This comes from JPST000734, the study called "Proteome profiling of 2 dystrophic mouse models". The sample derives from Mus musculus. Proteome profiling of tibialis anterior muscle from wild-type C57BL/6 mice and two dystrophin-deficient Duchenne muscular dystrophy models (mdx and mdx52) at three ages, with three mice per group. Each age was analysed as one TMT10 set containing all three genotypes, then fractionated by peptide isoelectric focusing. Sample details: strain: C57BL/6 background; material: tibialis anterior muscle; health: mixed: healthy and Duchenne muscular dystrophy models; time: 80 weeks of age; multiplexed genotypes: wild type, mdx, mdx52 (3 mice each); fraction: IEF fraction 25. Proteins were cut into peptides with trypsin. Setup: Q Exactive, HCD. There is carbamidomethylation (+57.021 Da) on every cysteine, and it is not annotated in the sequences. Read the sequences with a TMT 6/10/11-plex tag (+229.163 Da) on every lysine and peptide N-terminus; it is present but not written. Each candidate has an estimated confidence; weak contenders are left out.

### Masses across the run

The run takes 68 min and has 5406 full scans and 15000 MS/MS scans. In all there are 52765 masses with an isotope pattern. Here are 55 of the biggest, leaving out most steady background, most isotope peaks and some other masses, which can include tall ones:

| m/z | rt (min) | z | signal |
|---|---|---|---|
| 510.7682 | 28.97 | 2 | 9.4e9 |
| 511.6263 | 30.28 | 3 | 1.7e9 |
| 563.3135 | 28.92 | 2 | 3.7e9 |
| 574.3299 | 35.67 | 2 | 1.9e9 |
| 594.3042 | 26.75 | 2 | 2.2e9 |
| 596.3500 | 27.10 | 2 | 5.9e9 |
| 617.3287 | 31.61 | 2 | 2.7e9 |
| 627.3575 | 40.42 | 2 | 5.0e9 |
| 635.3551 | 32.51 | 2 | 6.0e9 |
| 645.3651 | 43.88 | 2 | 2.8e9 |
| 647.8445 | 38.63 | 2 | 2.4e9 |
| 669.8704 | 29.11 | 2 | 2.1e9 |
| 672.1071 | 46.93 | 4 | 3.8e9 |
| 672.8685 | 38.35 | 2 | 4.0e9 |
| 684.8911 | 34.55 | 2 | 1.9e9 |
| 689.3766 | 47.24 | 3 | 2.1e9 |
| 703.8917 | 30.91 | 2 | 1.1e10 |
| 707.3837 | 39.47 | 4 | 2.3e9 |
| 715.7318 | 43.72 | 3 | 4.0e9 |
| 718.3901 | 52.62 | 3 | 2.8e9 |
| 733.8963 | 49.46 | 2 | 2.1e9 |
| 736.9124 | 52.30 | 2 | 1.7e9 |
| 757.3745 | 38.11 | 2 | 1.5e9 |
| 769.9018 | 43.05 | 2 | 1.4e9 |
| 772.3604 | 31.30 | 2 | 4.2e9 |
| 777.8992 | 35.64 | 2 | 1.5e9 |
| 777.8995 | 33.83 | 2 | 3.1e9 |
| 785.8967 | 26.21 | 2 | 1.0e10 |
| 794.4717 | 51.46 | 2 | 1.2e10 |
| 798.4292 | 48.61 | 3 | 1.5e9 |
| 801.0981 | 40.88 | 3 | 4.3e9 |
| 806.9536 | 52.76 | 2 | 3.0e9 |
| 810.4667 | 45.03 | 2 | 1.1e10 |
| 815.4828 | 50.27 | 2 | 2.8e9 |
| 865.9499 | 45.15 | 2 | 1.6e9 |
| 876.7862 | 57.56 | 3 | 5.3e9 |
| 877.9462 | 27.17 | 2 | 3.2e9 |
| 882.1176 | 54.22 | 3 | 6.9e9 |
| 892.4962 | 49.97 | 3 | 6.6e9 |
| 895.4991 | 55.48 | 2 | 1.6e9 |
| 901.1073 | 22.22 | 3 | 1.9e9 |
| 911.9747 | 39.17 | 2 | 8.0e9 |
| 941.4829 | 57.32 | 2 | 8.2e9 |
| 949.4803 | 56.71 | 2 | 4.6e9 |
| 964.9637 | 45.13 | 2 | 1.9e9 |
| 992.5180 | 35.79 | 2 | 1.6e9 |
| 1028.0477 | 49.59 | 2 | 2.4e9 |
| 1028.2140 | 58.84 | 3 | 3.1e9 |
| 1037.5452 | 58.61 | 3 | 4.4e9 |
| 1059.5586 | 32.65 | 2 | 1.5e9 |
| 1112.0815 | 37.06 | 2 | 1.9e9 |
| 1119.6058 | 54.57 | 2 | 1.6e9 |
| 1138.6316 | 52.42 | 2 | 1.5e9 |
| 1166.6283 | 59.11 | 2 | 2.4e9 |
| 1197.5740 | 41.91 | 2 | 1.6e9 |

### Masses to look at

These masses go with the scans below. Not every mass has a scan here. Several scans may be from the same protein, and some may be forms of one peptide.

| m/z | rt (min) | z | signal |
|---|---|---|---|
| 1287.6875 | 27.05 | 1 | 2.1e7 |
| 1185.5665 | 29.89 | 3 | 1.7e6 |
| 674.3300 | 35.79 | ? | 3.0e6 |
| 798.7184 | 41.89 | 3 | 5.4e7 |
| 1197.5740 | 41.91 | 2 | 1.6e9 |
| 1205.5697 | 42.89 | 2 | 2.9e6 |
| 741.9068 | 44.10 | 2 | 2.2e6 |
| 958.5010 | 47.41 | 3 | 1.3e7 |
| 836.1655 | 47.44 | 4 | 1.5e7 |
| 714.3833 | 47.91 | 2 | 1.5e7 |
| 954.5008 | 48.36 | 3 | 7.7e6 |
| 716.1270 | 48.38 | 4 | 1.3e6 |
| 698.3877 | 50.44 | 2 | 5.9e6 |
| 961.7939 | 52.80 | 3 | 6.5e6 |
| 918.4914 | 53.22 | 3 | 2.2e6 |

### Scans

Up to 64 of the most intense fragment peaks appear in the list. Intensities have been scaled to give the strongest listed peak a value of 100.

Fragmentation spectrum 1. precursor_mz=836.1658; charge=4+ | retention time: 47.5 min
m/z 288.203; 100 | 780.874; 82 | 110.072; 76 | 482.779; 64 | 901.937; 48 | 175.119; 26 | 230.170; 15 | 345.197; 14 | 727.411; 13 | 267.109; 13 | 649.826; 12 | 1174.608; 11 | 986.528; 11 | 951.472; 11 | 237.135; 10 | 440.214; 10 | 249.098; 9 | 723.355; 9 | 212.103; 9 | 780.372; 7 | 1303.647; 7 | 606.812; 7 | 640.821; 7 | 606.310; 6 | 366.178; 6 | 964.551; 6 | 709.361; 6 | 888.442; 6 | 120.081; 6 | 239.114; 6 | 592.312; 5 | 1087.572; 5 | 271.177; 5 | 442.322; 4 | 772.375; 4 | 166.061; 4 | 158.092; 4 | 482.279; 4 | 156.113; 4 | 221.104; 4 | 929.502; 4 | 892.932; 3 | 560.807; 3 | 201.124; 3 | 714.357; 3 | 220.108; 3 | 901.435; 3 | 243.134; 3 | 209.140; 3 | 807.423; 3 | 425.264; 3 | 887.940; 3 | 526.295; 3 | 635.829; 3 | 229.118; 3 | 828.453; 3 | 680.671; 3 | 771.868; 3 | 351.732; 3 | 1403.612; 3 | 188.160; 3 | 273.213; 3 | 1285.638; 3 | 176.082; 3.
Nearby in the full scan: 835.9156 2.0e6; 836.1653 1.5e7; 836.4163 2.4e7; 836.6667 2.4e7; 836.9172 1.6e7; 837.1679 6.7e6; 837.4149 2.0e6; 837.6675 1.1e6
Assignments: 175.119 (y1), 288.203 (y2), 727.411 (y6), 828.453 (y7), 929.502 (y8), 986.528 (y9), 1087.572 (y10), 1174.608 (y11), 1303.647 (y12), 345.197 (b1), 351.732 (b2^2), 425.264 (b3^2), 964.551 (b4), 482.779 (b4^2), 526.295 (b5^2), 606.310 (b6^2), 649.826 (b7^2), 723.355 (b8^2), 780.874 (b9^2), 901.937 (b11^2), 951.472 (b12^2), 158.092 (y1-17), 271.177 (y2-17), 1285.638 (y12-18), 640.821 (b7-18^2), 714.357 (b8-18^2), 771.868 (b9-18^2), 892.932 (b11-18^2), 201.124 (int(DL-28)), 209.140 (int(VH-28)), 212.103 (int(PN)), 229.118 (int(DL)), 237.135 (int(VH)), 239.114 (int(HE-28)), 243.134 (int(LE)), 249.098 (int(HE-18)), 267.109 (int(HE)), 366.178 (int(EVH)), 440.214 (int(PNID)), 110.072 (immonium H), 120.081 (immonium F), 230.170 (tag ion), 606.812 (b6^2 iso1), 772.375 (b9-18^2 iso1)
Proposed sequence: DKFDSCSFDLEVHESTGTTPNIDIR (0.99)
Source protein: Myosin-binding protein C, slow-type (Mybpc1, A0A571BEN1)

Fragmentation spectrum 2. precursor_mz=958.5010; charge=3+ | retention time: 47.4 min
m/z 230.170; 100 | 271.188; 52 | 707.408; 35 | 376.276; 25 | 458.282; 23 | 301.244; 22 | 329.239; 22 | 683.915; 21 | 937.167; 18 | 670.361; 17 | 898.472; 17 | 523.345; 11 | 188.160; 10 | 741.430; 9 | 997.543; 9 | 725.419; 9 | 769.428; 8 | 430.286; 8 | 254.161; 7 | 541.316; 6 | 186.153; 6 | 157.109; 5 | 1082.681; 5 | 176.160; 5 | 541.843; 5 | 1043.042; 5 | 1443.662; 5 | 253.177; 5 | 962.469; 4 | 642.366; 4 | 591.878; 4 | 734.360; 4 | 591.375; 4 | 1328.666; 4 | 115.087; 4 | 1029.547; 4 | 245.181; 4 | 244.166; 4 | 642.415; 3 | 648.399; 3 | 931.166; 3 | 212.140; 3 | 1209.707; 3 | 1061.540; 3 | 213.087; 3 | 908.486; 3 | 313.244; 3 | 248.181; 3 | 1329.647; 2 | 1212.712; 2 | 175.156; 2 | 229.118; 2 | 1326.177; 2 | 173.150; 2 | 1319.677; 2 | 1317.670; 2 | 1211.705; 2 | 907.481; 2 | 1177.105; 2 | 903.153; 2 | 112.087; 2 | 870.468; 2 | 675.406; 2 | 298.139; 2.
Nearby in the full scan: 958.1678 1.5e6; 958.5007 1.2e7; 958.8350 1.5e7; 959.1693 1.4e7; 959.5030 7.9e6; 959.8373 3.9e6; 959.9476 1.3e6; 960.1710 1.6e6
Assignments: 376.276 (y1), 523.345 (y2), 725.419 (y3), 1082.681 (y4), 541.843 (y4^2), 591.375 (y5^2), 648.399 (y6^2), 683.915 (y7^2), 741.430 (y8^2), 329.239 (b1), 458.282 (b2), 734.360 (b4), 962.469 (b6), 1061.540 (b7), 707.408 (y3-18), 675.406 (y7-17^2), 898.472 (y11-17^2), 541.316 (b3-64), 670.361 (b4-64), 769.428 (b5-64), 997.543 (b7-64), 1443.662 (b11-64), 301.244 (a1), 430.286 (a2), 937.167 (precursor-64^3), 642.415 (int(ANVK)), 230.170 (tag ion), 591.878 (y5^2 iso1)
Proposed sequence: VEM[+15.9949]EVEVSEDDANVKW[+15.9949]FK (0.90)
Source protein: Myosin-binding protein C, slow-type (Mybpc1, A0A571BEN1)

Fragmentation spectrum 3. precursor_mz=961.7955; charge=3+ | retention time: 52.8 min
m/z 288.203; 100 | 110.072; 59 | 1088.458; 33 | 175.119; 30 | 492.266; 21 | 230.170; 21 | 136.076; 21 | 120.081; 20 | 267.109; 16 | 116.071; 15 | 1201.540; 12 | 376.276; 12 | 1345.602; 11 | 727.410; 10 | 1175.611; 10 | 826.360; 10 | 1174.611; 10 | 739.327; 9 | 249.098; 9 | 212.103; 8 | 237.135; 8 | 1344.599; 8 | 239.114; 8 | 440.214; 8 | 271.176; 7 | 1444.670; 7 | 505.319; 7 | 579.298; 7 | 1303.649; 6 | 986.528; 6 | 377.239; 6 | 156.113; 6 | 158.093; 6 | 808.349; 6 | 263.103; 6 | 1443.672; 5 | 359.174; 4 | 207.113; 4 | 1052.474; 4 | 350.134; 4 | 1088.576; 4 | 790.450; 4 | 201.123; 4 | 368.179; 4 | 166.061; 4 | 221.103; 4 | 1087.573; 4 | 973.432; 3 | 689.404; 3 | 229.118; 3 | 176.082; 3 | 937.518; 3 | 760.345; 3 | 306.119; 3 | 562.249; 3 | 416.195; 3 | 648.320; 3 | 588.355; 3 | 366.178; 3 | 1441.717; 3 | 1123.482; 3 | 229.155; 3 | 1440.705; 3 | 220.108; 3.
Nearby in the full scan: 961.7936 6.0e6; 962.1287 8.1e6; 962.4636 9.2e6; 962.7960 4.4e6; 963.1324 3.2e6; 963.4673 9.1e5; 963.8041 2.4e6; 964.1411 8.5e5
Against scan 1, the neutral mass is about 458.27 Da lighter. Recurring here: that scan's y1, y2, y6, y9, y10, y11 and y12.
Assignments: 175.119 (y1), 288.203 (y2), 727.410 (y6), 986.528 (y9), 1087.573 (y10), 1174.611 (y11), 1303.649 (y12), 1440.705 (y13), 377.239 (b1), 492.266 (b2), 579.298 (b3), 739.327 (b4), 826.360 (b5), 973.432 (b6), 1088.458 (b7), 1201.540 (b8), 1344.599 (b9), 1443.672 (b10), 158.093 (y1-17), 271.176 (y2-17), 808.349 (b5-18), 201.123 (int(DL-28)), 212.103 (int(PN)), 229.118 (int(DL)), 237.135 (int(VH)), 239.114 (int(HE-28)), 249.098 (int(HE-18)), 263.103 (int(FD)), 267.109 (int(HE)), 350.134 (int(SFD)), 366.178 (int(VHE)), 440.214 (int(PNID)), 110.072 (immonium H), 120.081 (immonium F), 230.170 (tag ion), 1088.576 (y10 iso1), 1175.611 (y11 iso1), 1345.602 (b9 iso1), 1441.717 (y13 iso1), 1444.670 (b10 iso1)
Proposed sequence: FDSCSFDLE[+14.0157]VHESTGTTPNIDIR (0.90)
Source protein: Myosin-binding protein C, slow-type (Mybpc1, A0A571BEN1)

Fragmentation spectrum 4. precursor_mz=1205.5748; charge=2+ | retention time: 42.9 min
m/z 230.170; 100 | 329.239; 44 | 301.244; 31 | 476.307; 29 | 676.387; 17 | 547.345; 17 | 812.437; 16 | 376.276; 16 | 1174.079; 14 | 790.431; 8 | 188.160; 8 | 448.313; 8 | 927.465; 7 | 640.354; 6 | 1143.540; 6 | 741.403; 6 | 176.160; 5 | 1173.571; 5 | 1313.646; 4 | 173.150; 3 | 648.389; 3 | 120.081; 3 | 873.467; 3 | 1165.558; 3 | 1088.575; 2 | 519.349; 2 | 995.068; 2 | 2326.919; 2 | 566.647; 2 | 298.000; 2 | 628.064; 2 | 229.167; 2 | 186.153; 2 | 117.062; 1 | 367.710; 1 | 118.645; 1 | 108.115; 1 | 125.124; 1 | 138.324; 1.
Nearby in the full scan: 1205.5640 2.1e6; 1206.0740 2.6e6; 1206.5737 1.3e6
Assignments: 376.276 (y1), 640.354 (y3), 741.403 (y4), 812.437 (y5), 927.465 (y6), 1143.540 (y8), 1313.646 (y10), 329.239 (b1), 476.307 (b2), 547.345 (b3), 676.387 (b4), 790.431 (b5), 873.467 (b6-64), 301.244 (a1), 448.313 (a2), 519.349 (a3), 648.389 (a4), 1173.571 (precursor-64^2), 120.081 (immonium F), 230.170 (tag ion), 1174.079 (precursor-64^2 iso1)
Proposed sequence: VFAENM[+15.9949]CGLSEDATM[+31.9898]TK (0.85)
Source protein: Myosin-binding protein C, slow-type (Mybpc1, A0A571BEN1)

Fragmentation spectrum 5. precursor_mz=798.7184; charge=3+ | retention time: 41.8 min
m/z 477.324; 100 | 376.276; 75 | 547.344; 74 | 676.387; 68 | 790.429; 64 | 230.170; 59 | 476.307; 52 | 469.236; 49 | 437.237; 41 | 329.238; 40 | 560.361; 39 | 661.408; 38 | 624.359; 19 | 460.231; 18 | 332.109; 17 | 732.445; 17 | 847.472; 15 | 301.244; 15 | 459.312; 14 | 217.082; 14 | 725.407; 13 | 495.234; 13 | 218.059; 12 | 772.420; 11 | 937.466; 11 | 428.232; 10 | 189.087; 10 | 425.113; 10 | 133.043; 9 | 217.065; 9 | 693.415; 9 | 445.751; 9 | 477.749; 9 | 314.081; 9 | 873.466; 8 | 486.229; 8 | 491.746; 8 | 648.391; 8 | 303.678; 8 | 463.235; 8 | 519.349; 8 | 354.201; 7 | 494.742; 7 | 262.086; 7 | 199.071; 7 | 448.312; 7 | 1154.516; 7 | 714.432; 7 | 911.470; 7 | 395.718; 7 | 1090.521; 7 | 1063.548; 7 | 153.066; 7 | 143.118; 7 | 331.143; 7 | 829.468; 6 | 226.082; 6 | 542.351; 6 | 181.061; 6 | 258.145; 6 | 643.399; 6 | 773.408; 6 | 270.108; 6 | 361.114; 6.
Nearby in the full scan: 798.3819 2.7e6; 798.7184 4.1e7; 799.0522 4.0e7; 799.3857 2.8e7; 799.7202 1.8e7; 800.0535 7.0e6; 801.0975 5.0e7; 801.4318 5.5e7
Relative to scan 4, the neutral mass is about 16.00 Da lighter. The peaks in common include that scan's b1, b2, b3, b4, b5 and y1. Moved by the same mass: that scan's y3 to 624.359, y4 to 725.407, y6 to 911.470.
Assignments: 376.276 (y1), 477.324 (y2), 624.359 (y3), 725.407 (y4), 911.470 (y6), 329.238 (b1), 476.307 (b2), 547.344 (b3), 676.387 (b4), 790.429 (b5), 937.466 (b6), 1154.516 (b8), 459.312 (y2-18), 560.361 (y3-64), 303.678 (y3-18^2), 661.408 (y4-64), 354.201 (y4-18^2), 732.445 (y5-64), 847.472 (y6-64), 1063.548 (y8-64), 772.420 (b5-18), 773.408 (b5-17), 873.466 (b6-64), 1090.521 (b8-64), 301.244 (a1), 448.312 (a2), 519.349 (a3), 648.391 (a4), 189.087 (int(SE-28)), 199.071 (int(SE-18)), 217.082 (int(SE)), 218.059 (int(CG)), 258.145 (int(GLS)), 262.086 (int(NM[+15.9949])), 331.143 (int(CGL)), 332.109 (int(SED)), 133.043 (immonium C(cam)), 230.170 (tag ion)
Proposed sequence: VFAENM[+15.9949]CGLSEDATM[+15.9949]TK (0.99)
Source protein: Myosin-binding protein C, slow-type (Mybpc1, A0A571BEN1)

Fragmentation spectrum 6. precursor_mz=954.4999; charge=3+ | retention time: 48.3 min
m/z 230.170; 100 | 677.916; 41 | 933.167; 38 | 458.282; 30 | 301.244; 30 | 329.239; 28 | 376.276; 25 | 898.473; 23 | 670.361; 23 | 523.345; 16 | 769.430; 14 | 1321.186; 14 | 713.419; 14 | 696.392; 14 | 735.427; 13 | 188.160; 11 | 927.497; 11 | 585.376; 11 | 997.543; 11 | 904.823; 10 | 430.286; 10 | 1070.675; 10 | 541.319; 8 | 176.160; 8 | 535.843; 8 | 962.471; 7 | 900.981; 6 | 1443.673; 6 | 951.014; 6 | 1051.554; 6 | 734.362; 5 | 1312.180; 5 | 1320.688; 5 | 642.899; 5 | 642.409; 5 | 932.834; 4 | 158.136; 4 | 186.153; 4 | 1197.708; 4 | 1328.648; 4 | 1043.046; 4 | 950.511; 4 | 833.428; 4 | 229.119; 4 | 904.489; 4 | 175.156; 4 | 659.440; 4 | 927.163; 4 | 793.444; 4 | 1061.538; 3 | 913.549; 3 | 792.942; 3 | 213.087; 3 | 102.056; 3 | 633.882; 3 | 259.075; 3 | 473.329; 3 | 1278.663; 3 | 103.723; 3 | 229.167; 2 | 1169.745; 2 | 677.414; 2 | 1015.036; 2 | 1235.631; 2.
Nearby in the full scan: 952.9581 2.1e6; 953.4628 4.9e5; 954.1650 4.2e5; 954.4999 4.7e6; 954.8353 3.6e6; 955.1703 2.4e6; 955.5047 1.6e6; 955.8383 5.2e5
Relative to scan 2, this peptide measures about 12.00 Da lighter. The peaks in common include scan 2's b1, b2, b4, b6, b7, y1 and y2. Shifted by that mass, divided by the ion's charge: scan 2's y3 to 713.419, y4 to 1070.675, y4^2 to 535.843, y5^2 to 585.376, y7^2 to 677.916.
Assignments: 376.276 (y1), 523.345 (y2), 713.419 (y3), 1070.675 (y4), 535.843 (y4^2), 1169.745 (y5), 585.376 (y5^2), 677.916 (y7^2), 735.427 (y8^2), 792.942 (y9^2), 900.981 (y11^2), 950.511 (y12^2), 1015.036 (y13^2), 329.239 (b1), 458.282 (b2), 734.362 (b4), 833.428 (b5), 962.471 (b6), 1061.538 (b7), 696.392 (y3-17), 633.882 (y6-17^2), 541.319 (b3-64), 670.361 (b4-64), 769.430 (b5-64), 898.473 (b6-64), 997.543 (b7-64), 1328.648 (b10-64), 1443.673 (b11-64), 301.244 (a1), 430.286 (a2), 933.167 (precursor-64^3), 229.119 (int(EV)), 102.056 (immonium E), 230.170 (tag ion), 793.444 (y9^2 iso1), 951.014 (y12^2 iso1)
Proposed sequence: VEM[+15.9949]EVEVSEDDANVKW[+3.9949]FK (0.90)
Source protein: Myosin-binding protein C, slow-type (Mybpc1, A0A571BEN1)

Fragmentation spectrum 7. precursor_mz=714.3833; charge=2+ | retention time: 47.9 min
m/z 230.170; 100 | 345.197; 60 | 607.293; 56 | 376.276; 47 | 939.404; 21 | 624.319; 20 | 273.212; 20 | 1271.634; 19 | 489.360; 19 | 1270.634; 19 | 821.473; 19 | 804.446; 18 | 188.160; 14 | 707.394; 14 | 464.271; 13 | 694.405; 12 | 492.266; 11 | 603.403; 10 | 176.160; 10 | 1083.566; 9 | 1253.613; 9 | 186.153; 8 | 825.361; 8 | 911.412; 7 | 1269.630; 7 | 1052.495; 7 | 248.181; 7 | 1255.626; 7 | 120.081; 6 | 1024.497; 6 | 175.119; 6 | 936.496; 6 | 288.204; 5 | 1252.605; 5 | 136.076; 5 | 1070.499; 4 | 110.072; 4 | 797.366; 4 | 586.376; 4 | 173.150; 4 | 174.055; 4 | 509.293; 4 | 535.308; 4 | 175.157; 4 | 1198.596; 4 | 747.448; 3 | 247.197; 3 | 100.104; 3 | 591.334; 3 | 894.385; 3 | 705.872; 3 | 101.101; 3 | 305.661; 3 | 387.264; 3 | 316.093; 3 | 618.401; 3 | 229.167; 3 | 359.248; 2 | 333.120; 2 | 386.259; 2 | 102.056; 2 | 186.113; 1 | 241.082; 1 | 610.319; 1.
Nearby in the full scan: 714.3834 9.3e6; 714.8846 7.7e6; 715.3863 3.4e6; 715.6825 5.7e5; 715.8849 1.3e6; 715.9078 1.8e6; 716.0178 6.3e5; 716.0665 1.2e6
Assignments: 376.276 (y1), 489.360 (y2), 603.403 (y3), 821.473 (y4), 936.496 (y5), 1083.566 (y6), 345.197 (b1), 492.266 (b2), 607.293 (b3), 825.361 (b4), 939.404 (b5), 1052.495 (b6), 359.248 (y1-17), 586.376 (y3-17), 804.446 (y4-17), 464.271 (a2), 797.366 (a4), 911.412 (a5), 1024.497 (a6), 705.872 (precursor-17^2), 333.120 (int(W[+31.9898]N)), 120.081 (immonium F), 230.170 (tag ion)
Proposed sequence: DFDW[+31.9898]NLK (0.90)
Source protein: YTH domain-containing family protein 3 (Ythdf3, Q8BYK6) (or a close relative)

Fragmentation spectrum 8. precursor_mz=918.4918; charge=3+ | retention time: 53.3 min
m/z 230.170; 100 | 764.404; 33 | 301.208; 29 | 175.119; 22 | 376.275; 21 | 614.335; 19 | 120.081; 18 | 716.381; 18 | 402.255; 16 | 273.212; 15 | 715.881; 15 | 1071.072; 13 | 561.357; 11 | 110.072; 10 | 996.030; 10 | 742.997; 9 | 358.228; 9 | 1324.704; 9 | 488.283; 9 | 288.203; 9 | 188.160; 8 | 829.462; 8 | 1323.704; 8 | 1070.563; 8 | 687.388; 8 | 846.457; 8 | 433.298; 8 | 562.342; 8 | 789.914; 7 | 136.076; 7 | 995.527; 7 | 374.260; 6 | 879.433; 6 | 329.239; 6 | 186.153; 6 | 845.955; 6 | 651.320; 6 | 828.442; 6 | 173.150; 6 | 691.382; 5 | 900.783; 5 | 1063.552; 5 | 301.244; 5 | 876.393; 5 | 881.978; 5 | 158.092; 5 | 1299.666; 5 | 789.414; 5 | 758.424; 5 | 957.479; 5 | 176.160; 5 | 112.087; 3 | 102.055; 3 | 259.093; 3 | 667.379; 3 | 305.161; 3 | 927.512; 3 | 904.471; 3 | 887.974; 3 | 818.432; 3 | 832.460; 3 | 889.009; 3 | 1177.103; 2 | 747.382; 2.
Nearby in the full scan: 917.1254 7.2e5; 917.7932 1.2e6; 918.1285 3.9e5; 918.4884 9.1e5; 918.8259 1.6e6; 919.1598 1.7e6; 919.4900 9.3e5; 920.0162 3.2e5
Assignments: 175.119 (y1), 651.320 (y6), 764.404 (y7), 879.433 (y8), 1063.552 (y10), 1323.704 (y12), 1070.563 (y18^2), 301.208 (b1), 402.255 (b2), 614.335 (b4), 715.881 (b10^2), 789.414 (b11^2), 845.955 (b12^2), 995.527 (b15^2), 158.092 (y1-17), 305.161 (y2-17), 747.382 (y7-17), 273.212 (a1), 374.260 (a2), 102.055 (immonium E), 112.087 (immonium R-17), 120.081 (immonium F), 230.170 (tag ion), 716.381 (b10^2 iso1), 789.914 (b11^2 iso1), 846.457 (b12^2 iso1), 996.030 (b15^2 iso1), 1071.072 (y18^2 iso1), 1324.704 (y12 iso1)
Proposed sequence: ATPDGTEKGDFLALDLGGTNFR (0.90)
Source protein: Hexokinase-2 (Hk2, O08528)

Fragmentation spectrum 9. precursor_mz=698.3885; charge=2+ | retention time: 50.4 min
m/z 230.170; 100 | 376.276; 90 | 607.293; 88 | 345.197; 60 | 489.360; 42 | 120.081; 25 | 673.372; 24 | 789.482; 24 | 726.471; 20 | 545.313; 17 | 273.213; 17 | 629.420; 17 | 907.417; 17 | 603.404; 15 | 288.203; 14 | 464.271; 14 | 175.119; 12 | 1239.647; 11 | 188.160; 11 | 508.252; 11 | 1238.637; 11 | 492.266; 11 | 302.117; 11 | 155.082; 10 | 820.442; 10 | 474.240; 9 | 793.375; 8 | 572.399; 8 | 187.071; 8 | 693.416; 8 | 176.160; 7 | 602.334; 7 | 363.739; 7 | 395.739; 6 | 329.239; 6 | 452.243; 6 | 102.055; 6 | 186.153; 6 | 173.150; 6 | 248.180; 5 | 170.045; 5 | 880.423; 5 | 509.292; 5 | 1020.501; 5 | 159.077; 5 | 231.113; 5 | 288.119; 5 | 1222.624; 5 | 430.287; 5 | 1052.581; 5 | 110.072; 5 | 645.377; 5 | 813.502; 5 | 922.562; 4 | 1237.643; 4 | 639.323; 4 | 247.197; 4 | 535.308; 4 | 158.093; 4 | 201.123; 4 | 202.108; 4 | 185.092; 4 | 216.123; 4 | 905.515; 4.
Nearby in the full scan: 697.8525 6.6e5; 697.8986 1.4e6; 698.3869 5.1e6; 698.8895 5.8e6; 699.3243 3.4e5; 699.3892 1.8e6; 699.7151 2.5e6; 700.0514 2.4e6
Relative to scan 7, this peptide measures about 31.99 Da lighter. Recurring here: scan 7's b1, b2, b3, y1, y2 and y3. Moved by the same mass: that scan's b4 to 793.375, b5 to 907.417, b6 to 1020.501, y4 to 789.482.
Assignments: 376.276 (y1), 489.360 (y2), 603.404 (y3), 789.482 (y4), 345.197 (b1), 492.266 (b2), 607.293 (b3), 793.375 (b4), 907.417 (b5), 1020.501 (b6), 464.271 (a2), 120.081 (immonium F), 230.170 (tag ion)
Proposed sequence: DFDWNLK (0.99)
Source protein: YTH domain-containing family protein 3 (Ythdf3, Q8BYK6) (or a close relative)

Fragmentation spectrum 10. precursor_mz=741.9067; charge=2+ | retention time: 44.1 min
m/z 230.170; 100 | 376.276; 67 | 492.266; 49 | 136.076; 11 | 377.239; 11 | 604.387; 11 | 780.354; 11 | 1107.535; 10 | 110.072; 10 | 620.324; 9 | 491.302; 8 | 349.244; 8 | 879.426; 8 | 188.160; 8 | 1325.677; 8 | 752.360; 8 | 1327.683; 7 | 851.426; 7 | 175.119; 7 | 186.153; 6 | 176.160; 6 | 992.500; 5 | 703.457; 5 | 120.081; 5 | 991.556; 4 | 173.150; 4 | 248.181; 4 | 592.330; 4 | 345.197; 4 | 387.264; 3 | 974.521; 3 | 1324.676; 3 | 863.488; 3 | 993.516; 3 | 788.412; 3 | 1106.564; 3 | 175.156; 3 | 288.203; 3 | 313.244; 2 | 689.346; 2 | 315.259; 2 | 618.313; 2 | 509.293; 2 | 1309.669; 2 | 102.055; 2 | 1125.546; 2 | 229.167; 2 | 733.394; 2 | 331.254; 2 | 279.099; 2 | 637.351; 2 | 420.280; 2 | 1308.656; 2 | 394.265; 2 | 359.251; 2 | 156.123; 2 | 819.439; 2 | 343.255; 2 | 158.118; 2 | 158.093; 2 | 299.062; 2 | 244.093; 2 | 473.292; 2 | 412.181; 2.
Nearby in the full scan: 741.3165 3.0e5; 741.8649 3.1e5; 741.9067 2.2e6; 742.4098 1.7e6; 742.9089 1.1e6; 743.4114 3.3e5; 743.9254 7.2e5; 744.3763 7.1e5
Assignments: 376.276 (y1), 491.302 (y2), 604.387 (y3), 703.457 (y4), 863.488 (y5), 1106.564 (y7), 377.239 (b1), 492.266 (b2), 620.324 (b3), 780.354 (b4), 879.426 (b5), 992.500 (b6), 1107.535 (b7), 359.251 (y1-17), 473.292 (y2-18), 974.521 (y6-17), 349.244 (a1), 592.330 (a3), 752.360 (a4), 851.426 (a5), 733.394 (precursor-17^2), 244.093 (int(DQ)), 120.081 (immonium F), 230.170 (tag ion)
Proposed sequence: FDQCVLDK (0.99)
Source protein: NADH dehydrogenase [ubiquinone] 1 alpha subcomplex subunit 8 (Ndufa8, Q9DCJ5)

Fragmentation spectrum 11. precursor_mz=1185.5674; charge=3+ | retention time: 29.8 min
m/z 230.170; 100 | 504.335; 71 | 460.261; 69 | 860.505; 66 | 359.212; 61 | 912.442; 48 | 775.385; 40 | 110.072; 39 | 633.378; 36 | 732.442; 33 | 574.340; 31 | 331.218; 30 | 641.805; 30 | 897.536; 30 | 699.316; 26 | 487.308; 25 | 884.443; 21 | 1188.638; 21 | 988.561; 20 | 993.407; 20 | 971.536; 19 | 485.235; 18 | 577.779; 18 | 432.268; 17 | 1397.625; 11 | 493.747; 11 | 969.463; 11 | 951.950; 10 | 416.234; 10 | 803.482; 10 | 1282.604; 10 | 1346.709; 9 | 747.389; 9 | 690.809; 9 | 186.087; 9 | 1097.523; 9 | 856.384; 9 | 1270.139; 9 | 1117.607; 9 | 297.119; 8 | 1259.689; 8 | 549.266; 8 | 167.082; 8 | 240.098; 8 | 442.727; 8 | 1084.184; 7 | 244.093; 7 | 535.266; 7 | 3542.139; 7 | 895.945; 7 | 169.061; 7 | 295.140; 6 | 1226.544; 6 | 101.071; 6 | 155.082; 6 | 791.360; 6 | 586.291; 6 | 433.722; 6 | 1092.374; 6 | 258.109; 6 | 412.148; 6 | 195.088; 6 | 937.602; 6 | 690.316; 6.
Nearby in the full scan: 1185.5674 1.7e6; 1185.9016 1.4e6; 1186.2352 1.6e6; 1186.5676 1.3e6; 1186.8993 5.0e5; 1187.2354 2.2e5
Assignments: 504.335 (y2), 633.378 (y3), 732.442 (y4), 803.482 (y5), 860.505 (y6), 988.561 (y7), 1117.607 (y8), 1188.638 (y9), 1259.689 (y10), 1346.709 (y11), 359.212 (b1), 460.261 (b2), 775.385 (b4), 912.442 (b5), 969.463 (b6), 485.235 (b6^2), 1097.523 (b7), 549.266 (b7^2), 577.779 (b8^2), 1282.604 (b9), 641.805 (b9^2), 1397.625 (b10), 699.316 (b10^2), 487.308 (y2-17), 971.536 (y7-17), 690.316 (b10-18^2), 690.809 (b10-17^2), 331.218 (a1), 432.268 (a2), 747.389 (a4), 884.443 (a5), 155.082 (int(GP)), 186.087 (int(GQ)), 195.088 (int(HG)), 240.098 (int(QE-18)), 244.093 (int(QD)), 258.109 (int(QE)), 101.071 (immonium Q), 110.072 (immonium H), 230.170 (tag ion)
Proposed sequence: ETPW[+31.9898]HGQGQDQGQGPSQESAAEQGAVEKQ (0.90)
Source protein: Synaptophysin-like protein 2 (Sypl2, O89104)

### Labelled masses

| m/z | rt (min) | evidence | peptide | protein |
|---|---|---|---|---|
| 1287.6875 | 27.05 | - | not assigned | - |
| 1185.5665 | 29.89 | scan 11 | ETPW[+31.9898]HGQGQDQGQGPSQESAAEQGAVEKQ | Sypl2 |
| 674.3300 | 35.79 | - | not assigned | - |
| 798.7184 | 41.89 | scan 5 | VFAENM[+15.9949]CGLSEDATM[+15.9949]TK | Mybpc1 |
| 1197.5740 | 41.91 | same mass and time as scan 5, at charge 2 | VFAENM[+15.9949]CGLSEDATM[+15.9949]TK | Mybpc1 |
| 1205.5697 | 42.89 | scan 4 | VFAENM[+15.9949]CGLSEDATM[+31.9898]TK | Mybpc1 |
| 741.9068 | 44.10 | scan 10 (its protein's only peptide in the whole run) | FDQCVLDK | Ndufa8 (rests on one peptide) |
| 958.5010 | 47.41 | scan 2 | VEM[+15.9949]EVEVSEDDANVKW[+15.9949]FK | Mybpc1 |
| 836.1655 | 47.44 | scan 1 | DKFDSCSFDLEVHESTGTTPNIDIR | Mybpc1 |
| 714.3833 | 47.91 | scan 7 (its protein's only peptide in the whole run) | DFDW[+31.9898]NLK | Ythdf3 (or a close relative) (rests on one peptide) |
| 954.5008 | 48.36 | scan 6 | VEM[+15.9949]EVEVSEDDANVKW[+3.9949]FK | Mybpc1 |
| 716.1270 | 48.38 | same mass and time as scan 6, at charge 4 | VEM[+15.9949]EVEVSEDDANVKW[+3.9949]FK | Mybpc1 |
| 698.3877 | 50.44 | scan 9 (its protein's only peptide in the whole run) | DFDWNLK | Ythdf3 (or a close relative) (rests on one peptide) |
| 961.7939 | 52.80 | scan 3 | FDSCSFDLE[+14.0157]VHESTGTTPNIDIR | Mybpc1 |
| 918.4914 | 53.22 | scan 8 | ATPDGTEKGDFLALDLGGTNFR | Hk2 |

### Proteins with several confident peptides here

- Scans 1, 2, 3, 4, 5 and 6: 4 peptides of Myosin-binding protein C, slow-type (Mybpc1, A0A571BEN1). These scans cover residues 135-159, 346-363 and 974-990 of its 1139 residues.